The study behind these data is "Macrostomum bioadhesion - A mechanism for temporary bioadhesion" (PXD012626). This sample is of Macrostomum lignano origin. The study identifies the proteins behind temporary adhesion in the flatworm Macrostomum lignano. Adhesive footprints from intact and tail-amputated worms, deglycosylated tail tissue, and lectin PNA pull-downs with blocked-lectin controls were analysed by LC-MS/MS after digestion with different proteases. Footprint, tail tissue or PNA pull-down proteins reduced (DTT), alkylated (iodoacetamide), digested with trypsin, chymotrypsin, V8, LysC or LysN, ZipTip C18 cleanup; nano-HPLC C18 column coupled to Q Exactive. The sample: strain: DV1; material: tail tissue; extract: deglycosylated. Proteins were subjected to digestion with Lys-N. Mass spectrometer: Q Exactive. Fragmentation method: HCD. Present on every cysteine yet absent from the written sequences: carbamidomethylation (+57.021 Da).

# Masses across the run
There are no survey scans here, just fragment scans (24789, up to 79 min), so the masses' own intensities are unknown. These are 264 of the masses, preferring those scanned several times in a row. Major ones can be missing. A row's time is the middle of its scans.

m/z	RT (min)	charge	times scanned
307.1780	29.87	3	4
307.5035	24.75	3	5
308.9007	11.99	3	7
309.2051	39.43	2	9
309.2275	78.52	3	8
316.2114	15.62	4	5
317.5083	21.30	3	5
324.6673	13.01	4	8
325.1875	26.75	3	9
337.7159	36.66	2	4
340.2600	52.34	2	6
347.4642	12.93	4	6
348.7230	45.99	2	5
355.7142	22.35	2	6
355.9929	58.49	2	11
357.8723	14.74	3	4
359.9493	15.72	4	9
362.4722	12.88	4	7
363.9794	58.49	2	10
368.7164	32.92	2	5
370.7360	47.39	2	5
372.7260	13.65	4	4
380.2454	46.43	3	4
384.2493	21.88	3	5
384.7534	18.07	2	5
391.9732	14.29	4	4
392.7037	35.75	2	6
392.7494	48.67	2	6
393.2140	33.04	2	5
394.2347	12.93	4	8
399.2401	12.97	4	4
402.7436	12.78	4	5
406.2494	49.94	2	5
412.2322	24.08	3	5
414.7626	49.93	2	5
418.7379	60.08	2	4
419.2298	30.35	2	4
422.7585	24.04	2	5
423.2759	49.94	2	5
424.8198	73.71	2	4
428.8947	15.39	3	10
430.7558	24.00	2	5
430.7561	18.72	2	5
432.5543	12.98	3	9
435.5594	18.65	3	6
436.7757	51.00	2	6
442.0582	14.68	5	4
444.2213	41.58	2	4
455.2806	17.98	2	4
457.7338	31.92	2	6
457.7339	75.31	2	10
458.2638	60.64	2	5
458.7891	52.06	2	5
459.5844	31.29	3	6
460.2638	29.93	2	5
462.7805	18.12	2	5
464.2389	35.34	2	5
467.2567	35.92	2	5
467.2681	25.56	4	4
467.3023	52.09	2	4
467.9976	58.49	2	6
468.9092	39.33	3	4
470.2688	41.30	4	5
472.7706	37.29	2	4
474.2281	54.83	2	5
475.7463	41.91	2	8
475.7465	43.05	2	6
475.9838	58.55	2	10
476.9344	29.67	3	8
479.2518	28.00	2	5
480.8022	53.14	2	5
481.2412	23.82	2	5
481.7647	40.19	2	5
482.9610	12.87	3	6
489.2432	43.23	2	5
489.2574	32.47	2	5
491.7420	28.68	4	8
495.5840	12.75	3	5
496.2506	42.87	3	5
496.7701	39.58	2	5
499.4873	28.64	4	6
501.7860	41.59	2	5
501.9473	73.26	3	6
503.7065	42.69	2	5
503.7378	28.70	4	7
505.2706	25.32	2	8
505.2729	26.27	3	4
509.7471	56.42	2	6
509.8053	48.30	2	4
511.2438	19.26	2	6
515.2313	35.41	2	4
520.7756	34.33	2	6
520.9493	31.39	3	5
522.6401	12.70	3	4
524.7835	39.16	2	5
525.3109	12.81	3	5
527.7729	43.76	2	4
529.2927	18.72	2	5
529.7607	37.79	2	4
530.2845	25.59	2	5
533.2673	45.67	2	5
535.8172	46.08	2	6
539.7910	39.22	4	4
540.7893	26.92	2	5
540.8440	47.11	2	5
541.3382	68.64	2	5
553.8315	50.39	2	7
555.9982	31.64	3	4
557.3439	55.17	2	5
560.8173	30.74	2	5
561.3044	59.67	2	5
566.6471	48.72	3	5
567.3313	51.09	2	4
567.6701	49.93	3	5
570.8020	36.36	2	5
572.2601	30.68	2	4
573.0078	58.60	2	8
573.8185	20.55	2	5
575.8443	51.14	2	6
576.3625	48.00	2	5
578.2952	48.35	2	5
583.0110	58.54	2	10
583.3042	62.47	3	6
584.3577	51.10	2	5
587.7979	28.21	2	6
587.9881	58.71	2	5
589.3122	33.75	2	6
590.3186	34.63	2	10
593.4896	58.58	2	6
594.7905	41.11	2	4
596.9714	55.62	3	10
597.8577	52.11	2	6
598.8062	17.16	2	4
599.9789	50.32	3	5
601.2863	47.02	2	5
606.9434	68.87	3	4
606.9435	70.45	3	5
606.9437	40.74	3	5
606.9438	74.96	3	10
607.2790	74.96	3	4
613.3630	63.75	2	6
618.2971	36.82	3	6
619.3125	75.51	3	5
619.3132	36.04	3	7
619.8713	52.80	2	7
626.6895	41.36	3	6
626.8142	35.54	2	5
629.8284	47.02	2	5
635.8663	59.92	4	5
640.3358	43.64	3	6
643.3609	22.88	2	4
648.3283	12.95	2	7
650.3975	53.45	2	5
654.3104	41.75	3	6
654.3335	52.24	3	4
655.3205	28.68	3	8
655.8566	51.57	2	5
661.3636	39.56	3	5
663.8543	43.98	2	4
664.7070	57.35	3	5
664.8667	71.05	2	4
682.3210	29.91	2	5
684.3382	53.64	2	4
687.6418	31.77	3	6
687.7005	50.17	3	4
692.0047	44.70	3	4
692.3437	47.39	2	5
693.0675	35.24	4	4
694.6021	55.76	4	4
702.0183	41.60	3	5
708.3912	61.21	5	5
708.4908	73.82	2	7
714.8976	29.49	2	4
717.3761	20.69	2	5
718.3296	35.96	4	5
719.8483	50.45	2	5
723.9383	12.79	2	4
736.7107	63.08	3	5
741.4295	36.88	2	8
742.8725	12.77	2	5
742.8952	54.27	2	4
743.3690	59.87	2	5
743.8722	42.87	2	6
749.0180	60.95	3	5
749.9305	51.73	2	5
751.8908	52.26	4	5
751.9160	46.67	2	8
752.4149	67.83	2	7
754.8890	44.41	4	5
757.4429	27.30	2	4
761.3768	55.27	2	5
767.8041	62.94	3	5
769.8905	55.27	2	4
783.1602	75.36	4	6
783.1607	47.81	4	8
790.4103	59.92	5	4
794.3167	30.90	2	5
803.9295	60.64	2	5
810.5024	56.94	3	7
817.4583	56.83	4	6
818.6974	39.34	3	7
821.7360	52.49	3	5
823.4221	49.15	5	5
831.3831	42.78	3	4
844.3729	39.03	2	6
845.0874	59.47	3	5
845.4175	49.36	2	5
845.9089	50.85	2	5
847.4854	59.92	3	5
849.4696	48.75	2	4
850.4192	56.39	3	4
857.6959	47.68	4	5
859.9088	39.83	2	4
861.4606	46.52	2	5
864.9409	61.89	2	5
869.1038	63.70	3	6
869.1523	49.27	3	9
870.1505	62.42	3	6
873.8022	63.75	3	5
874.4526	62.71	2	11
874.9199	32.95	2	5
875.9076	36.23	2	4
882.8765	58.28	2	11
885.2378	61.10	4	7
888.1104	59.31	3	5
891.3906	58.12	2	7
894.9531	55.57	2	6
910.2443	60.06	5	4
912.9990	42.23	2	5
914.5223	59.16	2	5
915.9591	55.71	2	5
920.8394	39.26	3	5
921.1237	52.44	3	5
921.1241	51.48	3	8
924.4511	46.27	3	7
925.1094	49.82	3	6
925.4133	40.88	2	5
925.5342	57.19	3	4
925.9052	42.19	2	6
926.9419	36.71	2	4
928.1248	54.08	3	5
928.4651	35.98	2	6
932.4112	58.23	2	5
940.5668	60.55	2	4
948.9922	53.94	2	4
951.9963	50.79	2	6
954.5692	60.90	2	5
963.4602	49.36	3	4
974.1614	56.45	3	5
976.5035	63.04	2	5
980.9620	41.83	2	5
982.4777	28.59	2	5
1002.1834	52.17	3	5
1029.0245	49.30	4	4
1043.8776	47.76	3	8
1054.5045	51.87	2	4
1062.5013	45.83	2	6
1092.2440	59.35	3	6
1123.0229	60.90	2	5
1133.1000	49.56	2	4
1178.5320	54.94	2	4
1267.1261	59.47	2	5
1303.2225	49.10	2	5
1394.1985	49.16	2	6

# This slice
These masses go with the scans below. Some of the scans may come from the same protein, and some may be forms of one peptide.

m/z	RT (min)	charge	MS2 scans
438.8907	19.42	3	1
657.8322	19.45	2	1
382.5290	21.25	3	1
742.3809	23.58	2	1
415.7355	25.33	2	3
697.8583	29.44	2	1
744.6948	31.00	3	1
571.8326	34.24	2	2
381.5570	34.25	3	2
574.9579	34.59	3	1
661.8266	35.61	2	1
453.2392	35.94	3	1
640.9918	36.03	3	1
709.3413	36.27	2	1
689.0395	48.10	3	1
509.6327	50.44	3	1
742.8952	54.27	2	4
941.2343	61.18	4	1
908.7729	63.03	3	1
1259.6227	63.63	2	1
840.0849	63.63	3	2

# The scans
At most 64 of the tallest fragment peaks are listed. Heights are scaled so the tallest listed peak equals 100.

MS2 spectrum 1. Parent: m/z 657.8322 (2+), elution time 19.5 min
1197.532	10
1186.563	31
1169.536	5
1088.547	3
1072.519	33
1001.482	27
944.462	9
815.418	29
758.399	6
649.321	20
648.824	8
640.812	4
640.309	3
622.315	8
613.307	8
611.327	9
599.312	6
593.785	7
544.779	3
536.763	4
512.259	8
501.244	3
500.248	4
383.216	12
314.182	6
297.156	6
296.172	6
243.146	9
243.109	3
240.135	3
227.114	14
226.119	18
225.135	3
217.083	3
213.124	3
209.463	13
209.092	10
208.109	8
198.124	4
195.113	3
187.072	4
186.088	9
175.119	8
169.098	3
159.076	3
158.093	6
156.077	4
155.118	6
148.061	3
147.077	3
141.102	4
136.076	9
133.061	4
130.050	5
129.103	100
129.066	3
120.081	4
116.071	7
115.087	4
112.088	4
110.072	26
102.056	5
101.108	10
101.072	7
Candidate sequences:
  KNAGEGFVERHA: 0.99
Annotation:
227.11 y2
383.22 y3
512.26 y4
611.33 y5
758.40 y6
815.42 y7
944.46 y8
1001.48 y9
501.24 y9(2+)
1072.52 y10
536.76 y10(2+)
1186.56 y11
593.79 y11(2+)
243.15 b2
314.18 b3
500.25 b5
1088.55 b10
544.78 b10(2+)
613.31 b11(2+)
1169.54 y11-NH3
225.14 b2-H2O
226.12 b2-NH3
296.17 b3-H2O
297.16 b3-NH3
101.11 a1
648.82 prec-H2O(2+)
649.32 prec-NH3(2+)
101.07 int. AG-CO
129.07 int. AG
158.09 int. NA-CO
159.08 int. GE-CO
186.09 int. NA
187.07 int. GE
243.11 int. NAG
102.06 Imm-E
110.07 Imm-H
112.09 Imm-R-NH3
120.08 Imm-F

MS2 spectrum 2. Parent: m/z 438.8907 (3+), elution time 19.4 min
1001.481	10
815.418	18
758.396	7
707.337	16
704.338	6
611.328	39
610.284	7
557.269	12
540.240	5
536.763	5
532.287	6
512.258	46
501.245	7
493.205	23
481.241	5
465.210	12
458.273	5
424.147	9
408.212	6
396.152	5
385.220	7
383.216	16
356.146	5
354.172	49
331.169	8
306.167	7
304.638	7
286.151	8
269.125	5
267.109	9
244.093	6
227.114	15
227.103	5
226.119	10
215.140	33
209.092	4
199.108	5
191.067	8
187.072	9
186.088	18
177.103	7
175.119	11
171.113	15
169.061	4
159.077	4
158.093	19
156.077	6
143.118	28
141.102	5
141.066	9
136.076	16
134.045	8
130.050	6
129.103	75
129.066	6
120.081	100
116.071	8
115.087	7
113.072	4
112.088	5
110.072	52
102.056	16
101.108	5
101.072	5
Same neutral mass as scan 1, in a different charge state and at about the same time. Recurring here: that scan's y3, y4, y5, y6, y7, y9, y9(2+) and y10(2+).
Candidate sequences:
  KNAGEGFVERHA: 0.99
Annotation:
227.11 y2
383.22 y3
512.26 y4
611.33 y5
306.17 y5(2+)
758.40 y6
815.42 y7
408.21 y7(2+)
1001.48 y9
501.25 y9(2+)
536.76 y10(2+)
557.27 b6
704.34 b7
226.12 b2-NH3
113.07 b2-H2O(2+)
177.10 b4-H2O(2+)
540.24 b6-NH3
101.11 a1
101.07 int. AG-CO
129.07 int. AG
158.09 int. NA-CO
159.08 int. GE-CO
169.06 int. GE-H2O
186.09 int. NA
187.07 int. GE
244.09 int. GEG
286.15 int. ER
385.22 int. VER
532.29 int. FVER
102.06 Imm-E
110.07 Imm-H
112.09 Imm-R-NH3
120.08 Imm-F

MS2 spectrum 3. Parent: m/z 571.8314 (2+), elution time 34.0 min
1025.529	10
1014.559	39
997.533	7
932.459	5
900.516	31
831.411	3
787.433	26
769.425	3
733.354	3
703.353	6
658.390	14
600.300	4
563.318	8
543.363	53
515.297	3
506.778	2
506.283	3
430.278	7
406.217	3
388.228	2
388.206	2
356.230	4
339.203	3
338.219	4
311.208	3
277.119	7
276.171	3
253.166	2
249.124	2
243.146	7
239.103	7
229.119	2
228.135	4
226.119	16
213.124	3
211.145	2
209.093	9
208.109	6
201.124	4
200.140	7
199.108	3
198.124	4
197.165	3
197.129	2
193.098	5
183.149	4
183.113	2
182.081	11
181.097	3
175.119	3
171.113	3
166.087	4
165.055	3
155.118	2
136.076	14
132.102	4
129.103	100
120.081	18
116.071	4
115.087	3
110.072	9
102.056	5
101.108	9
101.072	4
Candidate sequences:
  KNIEDLRAAI: 0.99
Annotation:
132.10 y1
430.28 y4
543.36 y5
658.39 y6
787.43 y7
900.52 y8
1014.56 y9
243.15 b2
356.23 b3
600.30 b5
506.28 b9(2+)
769.43 y7-H2O
997.53 y9-NH3
226.12 b2-NH3
338.22 b3-H2O
339.20 b3-NH3
101.11 a1
563.32 prec-NH3(2+)
200.14 int. NI-CO
201.12 int. DL-CO
228.14 int. NI
229.12 int. DL
102.06 Imm-E

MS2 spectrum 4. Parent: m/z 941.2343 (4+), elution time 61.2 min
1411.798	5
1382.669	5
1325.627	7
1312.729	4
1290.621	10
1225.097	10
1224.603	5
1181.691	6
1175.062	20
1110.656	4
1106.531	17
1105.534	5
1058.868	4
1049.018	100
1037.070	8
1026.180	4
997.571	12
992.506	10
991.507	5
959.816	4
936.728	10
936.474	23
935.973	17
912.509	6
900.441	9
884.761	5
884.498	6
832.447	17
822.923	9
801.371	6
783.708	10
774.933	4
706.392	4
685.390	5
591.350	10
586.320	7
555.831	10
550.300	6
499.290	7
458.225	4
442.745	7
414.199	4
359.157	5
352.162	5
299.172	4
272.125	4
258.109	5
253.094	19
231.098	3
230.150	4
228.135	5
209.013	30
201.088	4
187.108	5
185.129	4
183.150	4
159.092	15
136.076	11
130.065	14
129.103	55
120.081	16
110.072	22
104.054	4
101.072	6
Candidate sequences:
  KTEQVVQALIAMVHDPEPENPLRGDLAEEFLRD picked at isotope +2: 0.90
Annotation:
550.30 y4
992.51 y8
822.92 y14(2+)
935.97 y16(2+)
1049.02 y18(2+)
1106.53 y19(2+)
1175.06 y20(2+)
783.71 y20(3+)
1224.60 y21(2+)
1325.63 y23(2+)
1058.87 y28(3+)
230.15 b2
586.32 b5
685.39 b6
442.75 b8(2+)
997.57 b9
499.29 b9(2+)
1110.66 b10
555.83 b10(2+)
1181.69 b11
591.35 b11(2+)
1312.73 b12
1411.80 b13
774.93 b14(2+)
832.45 b15(2+)
936.47 prec-NH3(4+)
185.13 int. AL
201.09 int. AE
228.14 int. QV
231.10 int. TE
253.09 int. HD
258.11 int. EQ
299.17 int. VQA
352.16 int. VHD
359.16 int. TEQ
458.23 int. TEQV
101.07 Imm-Q
104.05 Imm-M
110.07 Imm-H
120.08 Imm-F
936.73 prec-NH3(4+) isotope
1225.10 y21(2+) isotope

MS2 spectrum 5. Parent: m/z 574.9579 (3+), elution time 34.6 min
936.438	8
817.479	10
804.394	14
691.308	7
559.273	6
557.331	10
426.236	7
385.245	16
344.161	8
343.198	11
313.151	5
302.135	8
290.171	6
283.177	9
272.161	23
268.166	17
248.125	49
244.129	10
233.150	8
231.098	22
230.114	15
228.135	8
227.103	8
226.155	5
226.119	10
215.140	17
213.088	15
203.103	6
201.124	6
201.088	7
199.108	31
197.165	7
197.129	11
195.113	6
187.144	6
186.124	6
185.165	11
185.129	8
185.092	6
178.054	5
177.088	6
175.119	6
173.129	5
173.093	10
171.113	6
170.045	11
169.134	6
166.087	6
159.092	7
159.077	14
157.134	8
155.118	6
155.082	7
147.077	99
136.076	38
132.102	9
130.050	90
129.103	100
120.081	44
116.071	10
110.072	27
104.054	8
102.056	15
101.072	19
Candidate sequences:
  KDTQSMIKETEALTQ: 0.90
Annotation:
147.08 y1
248.13 y2
244.13 b2
173.09 b3(2+)
691.31 b6
804.39 b7
130.05 y1-NH3
230.11 y2-H2O
231.10 y2-NH3
343.20 y3-H2O
226.12 b2-H2O
227.10 b2-NH3
302.14 int. TEA
101.07 Imm-Q
102.06 Imm-E
104.05 Imm-M

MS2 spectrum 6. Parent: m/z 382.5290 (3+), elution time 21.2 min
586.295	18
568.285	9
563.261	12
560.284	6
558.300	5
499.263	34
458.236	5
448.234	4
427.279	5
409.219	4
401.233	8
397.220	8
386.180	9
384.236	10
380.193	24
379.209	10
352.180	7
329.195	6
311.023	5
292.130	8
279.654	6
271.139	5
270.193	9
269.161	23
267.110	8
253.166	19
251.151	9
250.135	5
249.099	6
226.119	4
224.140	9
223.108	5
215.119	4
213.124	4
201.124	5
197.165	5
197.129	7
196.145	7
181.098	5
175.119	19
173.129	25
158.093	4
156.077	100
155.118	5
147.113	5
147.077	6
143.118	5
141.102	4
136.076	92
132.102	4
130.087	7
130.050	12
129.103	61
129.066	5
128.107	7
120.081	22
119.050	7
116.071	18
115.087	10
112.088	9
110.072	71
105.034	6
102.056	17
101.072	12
Candidate sequences:
  LRNDSYQLH: 0.99
Annotation:
156.08 y1
269.16 y2
397.22 y3
560.28 y4
270.19 b2
384.24 b3
499.26 b4
250.14 b4(2+)
586.30 b5
251.15 y2-H2O
379.21 y3-H2O
380.19 y3-NH3
253.17 b2-NH3
568.29 b5-H2O
558.30 a5
292.13 int. YQ
386.18 int. RND
101.07 Imm-Q
110.07 Imm-H
112.09 Imm-R-NH3
136.08 Imm-Y

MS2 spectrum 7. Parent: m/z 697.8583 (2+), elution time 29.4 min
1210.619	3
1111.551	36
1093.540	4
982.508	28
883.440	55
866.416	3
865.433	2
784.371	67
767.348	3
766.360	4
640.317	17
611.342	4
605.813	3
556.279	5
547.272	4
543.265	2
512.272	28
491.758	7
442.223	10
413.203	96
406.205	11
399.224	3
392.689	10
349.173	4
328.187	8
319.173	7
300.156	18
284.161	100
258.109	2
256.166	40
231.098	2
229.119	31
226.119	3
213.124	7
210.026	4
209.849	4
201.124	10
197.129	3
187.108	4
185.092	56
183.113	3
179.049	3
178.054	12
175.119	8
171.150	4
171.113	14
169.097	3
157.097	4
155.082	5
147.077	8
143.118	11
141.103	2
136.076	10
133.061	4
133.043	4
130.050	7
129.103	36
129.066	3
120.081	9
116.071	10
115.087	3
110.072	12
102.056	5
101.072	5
Candidate sequences:
  [Acetyl]-AAVEVVSGPHSGSR: 0.99
Annotation:
175.12 y1
319.17 y3
406.21 y4
543.27 y5
640.32 y6
349.17 y7(2+)
784.37 y8
392.69 y8(2+)
883.44 y9
442.22 y9(2+)
982.51 y10
491.76 y10(2+)
1111.55 y11
556.28 y11(2+)
1210.62 y12
605.81 y12(2+)
185.09 b2
284.16 b3
413.20 b4
512.27 b5
611.34 b6
766.36 y8-H2O
767.35 y8-NH3
865.43 y9-H2O
866.42 y9-NH3
1093.54 y11-H2O
547.27 y11-H2O(2+)
157.10 a2
256.17 a3
143.12 int. AV-CO
155.08 int. GP
169.10 int. VS-H2O
171.11 int. AV
187.11 int. VS
201.12 int. VE-CO
229.12 int. VE
300.16 int. AVE
328.19 int. VEV
399.22 int. AVEV
102.06 Imm-E
110.07 Imm-H

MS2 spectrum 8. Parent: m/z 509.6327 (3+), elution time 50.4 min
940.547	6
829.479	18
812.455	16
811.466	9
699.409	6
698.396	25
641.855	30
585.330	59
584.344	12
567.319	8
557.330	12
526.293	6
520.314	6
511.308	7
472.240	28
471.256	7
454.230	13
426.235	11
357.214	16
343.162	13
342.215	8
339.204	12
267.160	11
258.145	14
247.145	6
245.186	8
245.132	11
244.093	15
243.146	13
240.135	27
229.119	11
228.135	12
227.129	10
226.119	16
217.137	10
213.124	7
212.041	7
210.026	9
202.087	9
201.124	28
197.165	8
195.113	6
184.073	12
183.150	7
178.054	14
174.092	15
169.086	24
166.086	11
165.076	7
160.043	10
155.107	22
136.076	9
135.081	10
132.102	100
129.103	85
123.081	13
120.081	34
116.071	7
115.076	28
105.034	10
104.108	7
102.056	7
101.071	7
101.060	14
Candidate sequences:
  KEVDIINKVQDLL: 0.99
Annotation:
132.10 y1
245.19 y2
829.48 y7
258.15 b2
357.21 b3
472.24 b4
585.33 b5
812.46 b7
940.55 b8
520.31 b9(2+)
584.34 b10(2+)
641.86 b11(2+)
811.47 y7-H2O
240.14 b2-H2O
339.20 b3-H2O
454.23 b4-H2O
567.32 b5-H2O
511.31 b9-H2O(2+)
557.33 a5
201.12 int. EV-CO
228.14 int. IN
229.12 int. EV
243.15 int. NK
244.09 int. QD
342.22 int. NKV
343.16 int. VQD
471.26 int. KVQD
101.07 Imm-Q
102.06 Imm-E

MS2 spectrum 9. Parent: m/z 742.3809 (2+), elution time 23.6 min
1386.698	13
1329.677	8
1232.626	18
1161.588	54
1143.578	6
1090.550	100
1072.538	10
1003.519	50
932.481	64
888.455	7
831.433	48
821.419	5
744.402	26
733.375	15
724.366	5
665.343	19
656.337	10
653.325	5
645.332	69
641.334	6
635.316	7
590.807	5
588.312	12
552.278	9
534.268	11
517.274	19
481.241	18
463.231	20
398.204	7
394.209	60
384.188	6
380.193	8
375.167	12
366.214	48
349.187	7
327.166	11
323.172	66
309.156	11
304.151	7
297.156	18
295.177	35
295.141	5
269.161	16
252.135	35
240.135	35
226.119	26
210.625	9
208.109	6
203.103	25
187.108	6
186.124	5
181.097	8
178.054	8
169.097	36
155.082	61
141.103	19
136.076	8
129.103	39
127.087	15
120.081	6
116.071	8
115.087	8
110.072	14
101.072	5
Candidate sequences:
  PGPAASATSVGAGRTPS: 0.99
Annotation:
203.10 y2
304.15 y3
517.27 y5
588.31 y6
645.33 y7
744.40 y8
831.43 y9
932.48 y10
1003.52 y11
1090.55 y12
1161.59 y13
1232.63 y14
1329.68 y15
665.34 y15(2+)
1386.70 y16
155.08 b2
252.14 b3
323.17 b4
394.21 b5
481.24 b6
552.28 b7
653.33 b8
590.81 b14(2+)
641.33 b15(2+)
1072.54 y12-H2O
1143.58 y13-H2O
656.34 y15-H2O(2+)
463.23 b6-H2O
534.27 b7-H2O
635.32 b8-H2O
821.42 b10-H2O
127.09 a2
295.18 a4
366.21 a5
733.38 prec-H2O(2+)
141.10 int. PA-CO
169.10 int. PA
187.11 int. SV
226.12 int. GPA
240.14 int. PAA
297.16 int. GPAA
327.17 int. PAAS
398.20 int. PAASA

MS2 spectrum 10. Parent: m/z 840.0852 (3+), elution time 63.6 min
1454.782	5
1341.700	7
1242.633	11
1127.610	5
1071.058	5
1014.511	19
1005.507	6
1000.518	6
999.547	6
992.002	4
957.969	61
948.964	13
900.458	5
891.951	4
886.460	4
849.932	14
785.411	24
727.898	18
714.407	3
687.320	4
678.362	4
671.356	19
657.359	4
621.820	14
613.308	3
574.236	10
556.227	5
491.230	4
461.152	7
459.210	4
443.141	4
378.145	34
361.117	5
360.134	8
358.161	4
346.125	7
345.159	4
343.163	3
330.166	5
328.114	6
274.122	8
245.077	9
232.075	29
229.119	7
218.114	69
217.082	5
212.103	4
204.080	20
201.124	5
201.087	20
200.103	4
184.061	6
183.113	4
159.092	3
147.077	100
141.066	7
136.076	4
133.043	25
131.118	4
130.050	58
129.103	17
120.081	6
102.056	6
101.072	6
Candidate sequences:
  KTELEREIQDVLDETDLLCAQ: 0.99
Annotation:
147.08 y1
218.11 y2
378.15 y3
491.23 y4
886.46 b7
999.55 b8
1127.61 b9
1242.63 b10
621.82 b10(2+)
1341.70 b11
671.36 b11(2+)
1454.78 b12
727.90 b12(2+)
785.41 b13(2+)
849.93 b14(2+)
900.46 b15(2+)
957.97 b16(2+)
1014.51 b17(2+)
1071.06 b18(2+)
130.05 y1-NH3
200.10 y2-H2O
201.09 y2-NH3
360.13 y3-H2O
361.12 y3-NH3
613.31 b10-NH3(2+)
891.95 b15-NH3(2+)
948.96 b16-H2O(2+)
1005.51 b17-H2O(2+)
201.12 int. LD-CO
204.08 int. CA-CO
217.08 int. TD
229.12 int. LD
232.08 int. CA
245.08 int. DE
274.12 int. LC
328.11 int. DET-H2O
330.17 int. TDL
343.16 int. QDV
345.16 int. LCA
346.13 int. DET
358.16 int. LDE
459.21 int. LDET
461.15 int. DETD
101.07 Imm-Q
102.06 Imm-E
133.04 Imm-C(cam)

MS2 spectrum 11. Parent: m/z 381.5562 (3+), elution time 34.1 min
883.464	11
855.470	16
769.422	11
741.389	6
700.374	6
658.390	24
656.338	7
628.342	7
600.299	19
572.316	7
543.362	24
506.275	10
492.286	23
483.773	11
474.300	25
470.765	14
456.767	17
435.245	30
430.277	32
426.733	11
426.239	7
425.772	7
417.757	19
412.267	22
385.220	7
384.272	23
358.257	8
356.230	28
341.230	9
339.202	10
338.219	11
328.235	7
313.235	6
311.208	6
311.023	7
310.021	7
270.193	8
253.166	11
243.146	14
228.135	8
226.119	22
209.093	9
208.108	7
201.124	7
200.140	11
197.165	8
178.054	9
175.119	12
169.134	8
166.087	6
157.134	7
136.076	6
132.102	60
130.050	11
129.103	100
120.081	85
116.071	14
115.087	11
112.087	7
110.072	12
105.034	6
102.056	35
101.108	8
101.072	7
The same neutral mass as scan 3, in a different charge state and at about the same time. The peaks in common include that scan's b2, b3, b5, y1, y4, y5 and y6.
Candidate sequences:
  KNIEDLRAAI: 0.99
Annotation:
132.10 y1
430.28 y4
543.36 y5
658.39 y6
243.15 b2
356.23 b3
600.30 b5
435.25 b7(2+)
470.77 b8(2+)
412.27 y4-H2O
769.42 y7-H2O
226.12 b2-NH3
338.22 b3-H2O
339.20 b3-NH3
426.24 b7-H2O(2+)
426.73 b7-NH3(2+)
101.11 a1
328.24 a3
341.23 int. LRA
385.22 int. DLR
102.06 Imm-E
112.09 Imm-R-NH3

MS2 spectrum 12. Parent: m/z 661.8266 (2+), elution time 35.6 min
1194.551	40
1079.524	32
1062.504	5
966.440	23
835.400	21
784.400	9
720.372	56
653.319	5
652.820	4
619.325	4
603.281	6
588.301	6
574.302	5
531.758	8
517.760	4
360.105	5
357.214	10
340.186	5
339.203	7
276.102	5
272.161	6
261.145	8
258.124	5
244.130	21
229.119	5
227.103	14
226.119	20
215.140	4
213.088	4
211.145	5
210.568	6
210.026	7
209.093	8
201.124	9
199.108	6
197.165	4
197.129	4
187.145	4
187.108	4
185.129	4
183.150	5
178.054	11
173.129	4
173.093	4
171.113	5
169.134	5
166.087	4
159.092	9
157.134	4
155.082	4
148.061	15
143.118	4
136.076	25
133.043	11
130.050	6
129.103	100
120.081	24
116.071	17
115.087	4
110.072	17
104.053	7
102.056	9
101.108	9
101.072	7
Candidate sequences:
  KDLMDTRMALE: 0.99
Annotation:
148.06 y1
261.15 y2
619.33 y5
720.37 y6
835.40 y7
966.44 y8
1079.52 y9
1194.55 y10
244.13 b2
357.21 b3
603.28 b5
1062.50 b9
531.76 b9(2+)
588.30 b10(2+)
130.05 y1-H2O
226.12 b2-H2O
227.10 b2-NH3
339.20 b3-H2O
340.19 b3-NH3
101.11 a1
652.82 prec-H2O(2+)
653.32 prec-NH3(2+)
157.13 int. AL-CO
185.13 int. AL
201.12 int. DL-CO
229.12 int. DL
102.06 Imm-E
104.05 Imm-M

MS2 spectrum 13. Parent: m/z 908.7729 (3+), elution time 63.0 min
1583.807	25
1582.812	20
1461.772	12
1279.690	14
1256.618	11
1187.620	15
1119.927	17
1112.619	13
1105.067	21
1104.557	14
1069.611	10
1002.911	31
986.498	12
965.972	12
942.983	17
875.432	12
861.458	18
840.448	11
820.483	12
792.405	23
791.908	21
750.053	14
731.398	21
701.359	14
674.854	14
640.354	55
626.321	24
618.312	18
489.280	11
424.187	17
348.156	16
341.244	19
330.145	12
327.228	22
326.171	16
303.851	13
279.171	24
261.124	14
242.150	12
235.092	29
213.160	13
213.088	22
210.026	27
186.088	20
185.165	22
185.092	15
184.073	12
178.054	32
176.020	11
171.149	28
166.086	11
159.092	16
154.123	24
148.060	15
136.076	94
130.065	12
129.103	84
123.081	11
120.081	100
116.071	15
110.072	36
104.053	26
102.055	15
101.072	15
Candidate sequences:
  KEQADWLLHNIIPYYIETEMSE picked at isotope +2: 0.90
Annotation:
148.06 y1
235.09 y2
618.31 b10(2+)
674.85 b11(2+)
1461.77 b12
731.40 b12(2+)
861.46 b14(2+)
942.98 b15(2+)
185.09 b3-NH3(2+)
1104.56 b9-NH3
424.19 int. PYY
101.07 Imm-Q
102.06 Imm-E
104.05 Imm-M
110.07 Imm-H
136.08 Imm-Y
159.09 Imm-W

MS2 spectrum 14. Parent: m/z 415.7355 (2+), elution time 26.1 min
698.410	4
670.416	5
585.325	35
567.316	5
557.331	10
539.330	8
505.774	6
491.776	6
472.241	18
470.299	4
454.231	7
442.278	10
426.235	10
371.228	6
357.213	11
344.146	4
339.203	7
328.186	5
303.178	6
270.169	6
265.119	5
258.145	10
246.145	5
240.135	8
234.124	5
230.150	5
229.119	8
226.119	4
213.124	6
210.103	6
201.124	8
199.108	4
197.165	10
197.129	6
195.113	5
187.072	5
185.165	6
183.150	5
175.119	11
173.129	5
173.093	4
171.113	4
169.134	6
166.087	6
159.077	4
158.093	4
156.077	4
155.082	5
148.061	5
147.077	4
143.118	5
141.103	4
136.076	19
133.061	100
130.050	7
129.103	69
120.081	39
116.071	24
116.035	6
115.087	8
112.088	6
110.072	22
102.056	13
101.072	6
Against scan 8, this peptide measures about 696.42 Da lighter. Recurring here: scan 8's b2, b3, b4 and b5. Shifted by that mass: that scan's y7 to 133.06 (y1 here).
Candidate sequences:
  KEVDIIN: 0.99
Annotation:
133.06 y1
246.15 y2
258.15 b2
357.21 b3
472.24 b4
585.33 b5
698.41 b6
116.04 y1-NH3
229.12 y2-NH3
240.14 b2-H2O
339.20 b3-H2O
454.23 b4-H2O
567.32 b5-H2O
230.15 a2
557.33 a5
670.42 a6
328.19 int. VDI
344.15 int. EVD
102.06 Imm-E

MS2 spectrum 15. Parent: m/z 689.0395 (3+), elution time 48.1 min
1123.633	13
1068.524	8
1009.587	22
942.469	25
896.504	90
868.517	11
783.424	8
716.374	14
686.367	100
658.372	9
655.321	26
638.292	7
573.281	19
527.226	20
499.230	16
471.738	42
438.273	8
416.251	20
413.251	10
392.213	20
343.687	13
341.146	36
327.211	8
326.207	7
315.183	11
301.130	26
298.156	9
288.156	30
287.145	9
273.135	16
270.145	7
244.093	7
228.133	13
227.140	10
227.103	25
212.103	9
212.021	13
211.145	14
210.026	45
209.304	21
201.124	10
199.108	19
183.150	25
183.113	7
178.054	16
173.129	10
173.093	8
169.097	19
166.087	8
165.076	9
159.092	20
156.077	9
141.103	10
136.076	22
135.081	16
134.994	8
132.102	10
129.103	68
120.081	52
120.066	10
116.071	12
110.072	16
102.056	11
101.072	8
Candidate sequences:
  KGQVCLPIINPENWKPAT: 0.99
Annotation:
120.07 y1
288.16 y3
416.25 y4
716.37 y6
942.47 y8
471.74 y8(2+)
413.25 b4
573.28 b5
287.15 b5(2+)
686.37 b6
343.69 b6(2+)
783.42 b7
392.21 b7(2+)
896.50 b8
1009.59 b9
1123.63 b10
102.06 y1-H2O
173.09 y2-H2O
270.15 y3-H2O
169.10 b2-NH3
658.37 a6
183.15 int. LP-CO
199.11 int. PE-CO
211.15 int. LP
212.10 int. NP
227.10 int. PE
228.13 int. QV
244.09 int. EN
273.14 int. NW-CO
301.13 int. NW
315.18 int. WK
341.15 int. NPE
438.27 int. PIIN
527.23 int. PENW
655.32 int. PENWK
101.07 Imm-Q
159.09 Imm-W

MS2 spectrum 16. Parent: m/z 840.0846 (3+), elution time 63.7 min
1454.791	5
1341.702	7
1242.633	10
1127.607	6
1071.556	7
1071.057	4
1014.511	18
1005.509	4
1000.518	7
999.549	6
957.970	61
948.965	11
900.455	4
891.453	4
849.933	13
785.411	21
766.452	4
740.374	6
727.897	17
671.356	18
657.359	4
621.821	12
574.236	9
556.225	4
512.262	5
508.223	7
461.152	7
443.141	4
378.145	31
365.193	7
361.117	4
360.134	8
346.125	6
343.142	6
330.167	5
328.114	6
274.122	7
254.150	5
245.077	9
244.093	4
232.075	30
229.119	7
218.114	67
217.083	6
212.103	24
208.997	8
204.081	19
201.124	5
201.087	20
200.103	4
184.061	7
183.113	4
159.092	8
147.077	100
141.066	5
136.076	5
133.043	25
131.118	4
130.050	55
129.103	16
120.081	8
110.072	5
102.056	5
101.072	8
The same precursor as scan 10 and at about the same time. Shared peaks include that scan's b14(2+), b15(2+), b16(2+), b17(2+), b18(2+), y1, y2 and y3.
Candidate sequences:
  KTELEREIQDVLDETDLLCAQ: 0.99
Annotation:
147.08 y1
218.11 y2
378.15 y3
999.55 b8
1127.61 b9
1242.63 b10
621.82 b10(2+)
1341.70 b11
671.36 b11(2+)
1454.79 b12
727.90 b12(2+)
785.41 b13(2+)
849.93 b14(2+)
900.46 b15(2+)
957.97 b16(2+)
1014.51 b17(2+)
1071.06 b18(2+)
130.05 y1-NH3
200.10 y2-H2O
201.09 y2-NH3
360.13 y3-H2O
361.12 y3-NH3
891.45 b15-H2O(2+)
948.97 b16-H2O(2+)
1005.51 b17-H2O(2+)
201.12 int. LD-CO
204.08 int. CA-CO
217.08 int. TD
229.12 int. LD
232.08 int. CA
244.09 int. QD
245.08 int. DE
274.12 int. LC
328.11 int. DET-H2O
330.17 int. TDL
346.13 int. DET
461.15 int. DETD
101.07 Imm-Q
102.06 Imm-E
133.04 Imm-C(cam)
1071.56 b18(2+) isotope

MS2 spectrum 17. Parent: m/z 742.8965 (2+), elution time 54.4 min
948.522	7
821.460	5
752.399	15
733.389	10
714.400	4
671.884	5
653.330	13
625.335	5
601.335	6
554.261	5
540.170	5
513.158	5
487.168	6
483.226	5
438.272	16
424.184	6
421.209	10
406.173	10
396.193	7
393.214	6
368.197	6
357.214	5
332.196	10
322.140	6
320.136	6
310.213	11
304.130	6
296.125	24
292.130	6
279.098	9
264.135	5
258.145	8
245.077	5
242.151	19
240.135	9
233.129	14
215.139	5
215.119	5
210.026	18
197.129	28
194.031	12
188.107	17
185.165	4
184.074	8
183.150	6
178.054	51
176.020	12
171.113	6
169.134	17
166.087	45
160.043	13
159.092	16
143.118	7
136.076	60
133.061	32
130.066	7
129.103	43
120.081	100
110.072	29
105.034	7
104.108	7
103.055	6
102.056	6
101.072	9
Candidate sequences: no peptide assigned

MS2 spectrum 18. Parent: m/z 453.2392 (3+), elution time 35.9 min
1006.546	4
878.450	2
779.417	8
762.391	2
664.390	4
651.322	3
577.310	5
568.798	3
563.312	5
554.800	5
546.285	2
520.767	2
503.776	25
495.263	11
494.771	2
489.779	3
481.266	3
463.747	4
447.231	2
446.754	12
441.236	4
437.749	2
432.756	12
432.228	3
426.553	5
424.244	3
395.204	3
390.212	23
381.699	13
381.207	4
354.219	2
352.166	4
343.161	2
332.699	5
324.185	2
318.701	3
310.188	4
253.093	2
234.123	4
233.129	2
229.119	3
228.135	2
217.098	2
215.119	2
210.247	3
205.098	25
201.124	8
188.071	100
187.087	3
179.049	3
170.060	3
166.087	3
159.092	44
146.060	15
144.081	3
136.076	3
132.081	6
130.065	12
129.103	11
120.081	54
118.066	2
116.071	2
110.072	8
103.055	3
Candidate sequences:
  KERLHDINFW: 0.99
Annotation:
205.10 y1
352.17 y2
664.39 b5
332.70 b5(2+)
779.42 b6
390.21 b6(2+)
446.75 b7(2+)
1006.55 b8
503.78 b8(2+)
577.31 b9(2+)
187.09 y1-H2O
324.19 b5-NH3(2+)
762.39 b6-NH3
381.21 b6-H2O(2+)
381.70 b6-NH3(2+)
437.75 b7-H2O(2+)
494.77 b8-H2O(2+)
495.26 b8-NH3(2+)
568.80 b9-NH3(2+)
447.23 prec-H2O(3+)
201.12 int. DI-CO
228.14 int. IN
229.12 int. DI
253.09 int. HD
343.16 int. DIN
110.07 Imm-H
120.08 Imm-F
159.09 Imm-W

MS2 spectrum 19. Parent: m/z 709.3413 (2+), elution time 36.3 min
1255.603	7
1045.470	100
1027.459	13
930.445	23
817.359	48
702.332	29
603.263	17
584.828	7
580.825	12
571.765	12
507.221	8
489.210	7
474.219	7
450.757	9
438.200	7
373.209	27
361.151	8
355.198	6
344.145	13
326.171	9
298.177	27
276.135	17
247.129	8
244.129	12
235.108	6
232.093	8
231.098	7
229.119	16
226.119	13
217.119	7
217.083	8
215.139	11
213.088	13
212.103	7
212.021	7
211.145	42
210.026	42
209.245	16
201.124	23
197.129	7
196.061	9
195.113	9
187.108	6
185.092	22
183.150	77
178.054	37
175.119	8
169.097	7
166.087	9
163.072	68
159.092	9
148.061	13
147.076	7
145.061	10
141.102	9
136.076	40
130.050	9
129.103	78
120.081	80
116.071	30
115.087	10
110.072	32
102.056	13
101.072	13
Candidate sequences:
  KDTEEVDIDPISG: 0.99
Annotation:
163.07 y2
373.21 y4
244.13 b2
474.22 b4
603.26 b5
702.33 b6
817.36 b7
930.45 b8
1045.47 b9
571.77 b10(2+)
1255.60 b11
145.06 y2-H2O
355.20 y4-H2O
226.12 b2-H2O
1027.46 b9-H2O
298.18 int. PIS
326.17 int. IDP
344.15 int. EVD
102.06 Imm-E

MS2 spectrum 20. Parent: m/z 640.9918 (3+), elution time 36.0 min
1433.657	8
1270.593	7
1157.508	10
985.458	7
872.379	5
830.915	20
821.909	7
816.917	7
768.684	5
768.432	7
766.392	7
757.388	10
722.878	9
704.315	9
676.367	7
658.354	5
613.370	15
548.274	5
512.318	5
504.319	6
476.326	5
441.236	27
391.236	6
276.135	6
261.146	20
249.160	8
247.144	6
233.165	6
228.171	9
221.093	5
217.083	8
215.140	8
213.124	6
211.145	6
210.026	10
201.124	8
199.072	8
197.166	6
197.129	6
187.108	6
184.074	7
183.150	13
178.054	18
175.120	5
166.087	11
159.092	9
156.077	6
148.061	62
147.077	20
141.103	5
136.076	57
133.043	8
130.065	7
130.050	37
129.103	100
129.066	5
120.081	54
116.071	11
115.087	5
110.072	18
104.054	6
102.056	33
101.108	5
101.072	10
Candidate sequences:
  KVYIGDLPRDASESEIE: 0.99
Annotation:
148.06 y1
261.15 y2
228.17 b2
391.24 b3
504.32 b4
676.37 b6
658.35 b12(2+)
722.88 b13(2+)
766.39 b14(2+)
830.92 b15(2+)
130.05 y1-H2O
211.15 b2-NH3
757.39 b14-H2O(2+)
821.91 b15-H2O(2+)
101.11 a1
476.33 a4
102.06 Imm-E
136.08 Imm-Y

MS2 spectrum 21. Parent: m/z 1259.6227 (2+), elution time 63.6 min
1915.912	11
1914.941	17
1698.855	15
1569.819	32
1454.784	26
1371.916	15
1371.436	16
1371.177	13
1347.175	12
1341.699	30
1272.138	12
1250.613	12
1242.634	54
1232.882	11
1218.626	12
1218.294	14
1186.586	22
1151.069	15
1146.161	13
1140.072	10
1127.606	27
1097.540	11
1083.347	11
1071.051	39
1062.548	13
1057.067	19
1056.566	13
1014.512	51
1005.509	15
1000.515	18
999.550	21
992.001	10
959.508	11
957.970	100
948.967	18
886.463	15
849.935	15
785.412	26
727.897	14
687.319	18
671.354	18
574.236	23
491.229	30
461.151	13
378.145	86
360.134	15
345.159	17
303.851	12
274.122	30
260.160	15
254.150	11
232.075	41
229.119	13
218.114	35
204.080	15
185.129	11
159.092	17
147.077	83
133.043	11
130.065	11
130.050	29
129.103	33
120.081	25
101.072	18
Same neutral mass as scan 16, in a different charge state and at about the same time. Recurring here: scan 16's b13(2+), b14(2+), b16(2+), b17(2+), b18(2+), y1, y2 and y3.
Candidate sequences:
  KTELEREIQDVLDETDLLCAQ: 0.99
Annotation:
147.08 y1
218.11 y2
378.15 y3
491.23 y4
886.46 b7
999.55 b8
1127.61 b9
1242.63 b10
1341.70 b11
671.35 b11(2+)
1454.78 b12
727.90 b12(2+)
1569.82 b13
785.41 b13(2+)
1698.86 b14
849.94 b14(2+)
1914.94 b16
957.97 b16(2+)
1014.51 b17(2+)
1071.05 b18(2+)
1151.07 b19(2+)
1186.59 b20(2+)
130.05 y1-NH3
360.13 y3-H2O
948.97 b16-H2O(2+)
1005.51 b17-H2O(2+)
1062.55 b18-NH3(2+)
1250.61 prec-H2O(2+)
204.08 int. CA-CO
229.12 int. LD
232.08 int. CA
274.12 int. LC
345.16 int. LCA
461.15 int. DETD
101.07 Imm-Q
133.04 Imm-C(cam)

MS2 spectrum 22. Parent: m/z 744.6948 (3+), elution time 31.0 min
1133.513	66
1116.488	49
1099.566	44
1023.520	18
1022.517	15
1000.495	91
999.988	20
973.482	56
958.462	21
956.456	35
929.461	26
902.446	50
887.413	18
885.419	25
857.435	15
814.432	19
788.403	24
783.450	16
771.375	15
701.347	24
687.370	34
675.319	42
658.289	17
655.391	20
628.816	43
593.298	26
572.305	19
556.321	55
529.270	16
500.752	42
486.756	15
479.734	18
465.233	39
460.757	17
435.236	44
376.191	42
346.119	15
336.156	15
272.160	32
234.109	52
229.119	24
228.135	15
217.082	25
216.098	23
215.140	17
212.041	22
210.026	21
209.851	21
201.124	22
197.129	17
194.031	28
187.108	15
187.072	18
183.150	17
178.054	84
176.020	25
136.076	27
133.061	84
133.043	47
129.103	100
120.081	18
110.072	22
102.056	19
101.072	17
Candidate sequences:
  KKEADEIDAVCANLRNGNTN: 0.99
Annotation:
133.06 y1
234.11 y2
675.32 y6
788.40 y7
902.45 y8
973.48 y9
1133.51 y10
129.10 b2(2+)
572.31 b5
701.35 b6
814.43 b7
929.46 b8
465.23 b8(2+)
1000.50 b9
500.75 b9(2+)
1099.57 b10
857.44 b15(2+)
999.99 b18(2+)
216.10 y2-H2O
217.08 y2-NH3
658.29 y6-NH3
771.38 y7-NH3
885.42 y8-NH3
956.46 y9-NH3
1116.49 y10-NH3
187.07 int. AD
201.12 int. ID-CO
228.14 int. NL
229.12 int. ID
346.12 int. CAN
102.06 Imm-E
133.04 Imm-C(cam)

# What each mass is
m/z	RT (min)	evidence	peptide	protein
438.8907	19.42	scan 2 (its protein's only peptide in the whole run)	KNAGEGFVERHA	Secreted protein (A0A1I8I3R7) (rests on one peptide)
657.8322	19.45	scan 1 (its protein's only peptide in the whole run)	KNAGEGFVERHA	Secreted protein (A0A1I8I3R7) (rests on one peptide)
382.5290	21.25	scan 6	LRNDSYQLH	26S proteasome regulatory subunit 8 (A0A267EKD9)
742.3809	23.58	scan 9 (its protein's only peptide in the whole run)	PGPAASATSVGAGRTPS	Protein transport protein Sec61 subunit beta (A0A267ETK4) (rests on one peptide)
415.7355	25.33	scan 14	KEVDIIN	Tektin (A0A1I8IVP9)
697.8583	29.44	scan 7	[Acetyl]-AAVEVVSGPHSGSR	26S proteasome regulatory subunit 8 (A0A267EKD9)
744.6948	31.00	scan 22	KKEADEIDAVCANLRNGNTN	Tektin (A0A1I8IVP9)
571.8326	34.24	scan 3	KNIEDLRAAI	Tektin (A0A1I8IVP9)
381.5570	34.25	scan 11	KNIEDLRAAI	Tektin (A0A1I8IVP9)
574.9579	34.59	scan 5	KDTQSMIKETEALTQ	Tektin (A0A1I8IVP9)
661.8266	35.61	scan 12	KDLMDTRMALE	Tektin (A0A1I8IVP9)
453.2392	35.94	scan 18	KERLHDINFW	Tektin (A0A1I8IVP9)
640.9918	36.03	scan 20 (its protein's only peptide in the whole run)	KVYIGDLPRDASESEIE	CCHC-type domain-containing protein (A0A1I8I8J5) (rests on one peptide)
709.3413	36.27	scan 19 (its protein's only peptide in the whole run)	KDTEEVDIDPISG	Adenylate cyclase type 9 (A0A1I8JIK1) (rests on one peptide)
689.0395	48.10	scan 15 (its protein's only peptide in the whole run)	KGQVCLPIINPENWKPAT	E2 ubiquitin-conjugating enzyme (A0A1I8H8E7) (rests on one peptide)
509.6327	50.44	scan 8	KEVDIINKVQDLL	Tektin (A0A1I8IVP9)
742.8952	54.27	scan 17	no label	-
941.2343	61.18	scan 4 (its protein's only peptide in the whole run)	KTEQVVQALIAMVHDPEPENPLRGDLAEEFLRD picked at isotope +2	E2 ubiquitin-conjugating enzyme (A0A1I8H8E7) (rests on one peptide)
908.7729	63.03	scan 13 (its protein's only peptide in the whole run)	KEQADWLLHNIIPYYIETEMSE picked at isotope +2	Adenylate cyclase type 9 (A0A1I8JIK1) (rests on one peptide)
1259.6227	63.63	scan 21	KTELEREIQDVLDETDLLCAQ	Tektin (A0A1I8IVP9)
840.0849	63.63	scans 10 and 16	KTELEREIQDVLDETDLLCAQ	Tektin (A0A1I8IVP9)

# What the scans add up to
- Scans 3, 5, 8, 10, 11, 12, 14, 16, 18, 21 and 22: 8 peptides of Tektin (A0A1I8IVP9). These scans cover residues 64-78, 89-119, 163-175, 203-222, 319-328 and 388-398 of its 846 residues.
- Scans 4 and 15: 2 peptides of E2 ubiquitin-conjugating enzyme (A0A1I8H8E7). These scans cover residues 85-135 of its 157 residues.
- Scans 6 and 7: 2 peptides of 26S proteasome regulatory subunit 8 (BOX15_Mlig029540g1, A0A267EKD9). These scans cover residues 2-15 and 144-152 of its 434 residues.
- Scans 13 and 19: 2 peptides of Adenylate cyclase type 9 (A0A1I8JIK1). These scans cover residues 1636-1648 and 2462-2483 of its 2683 residues.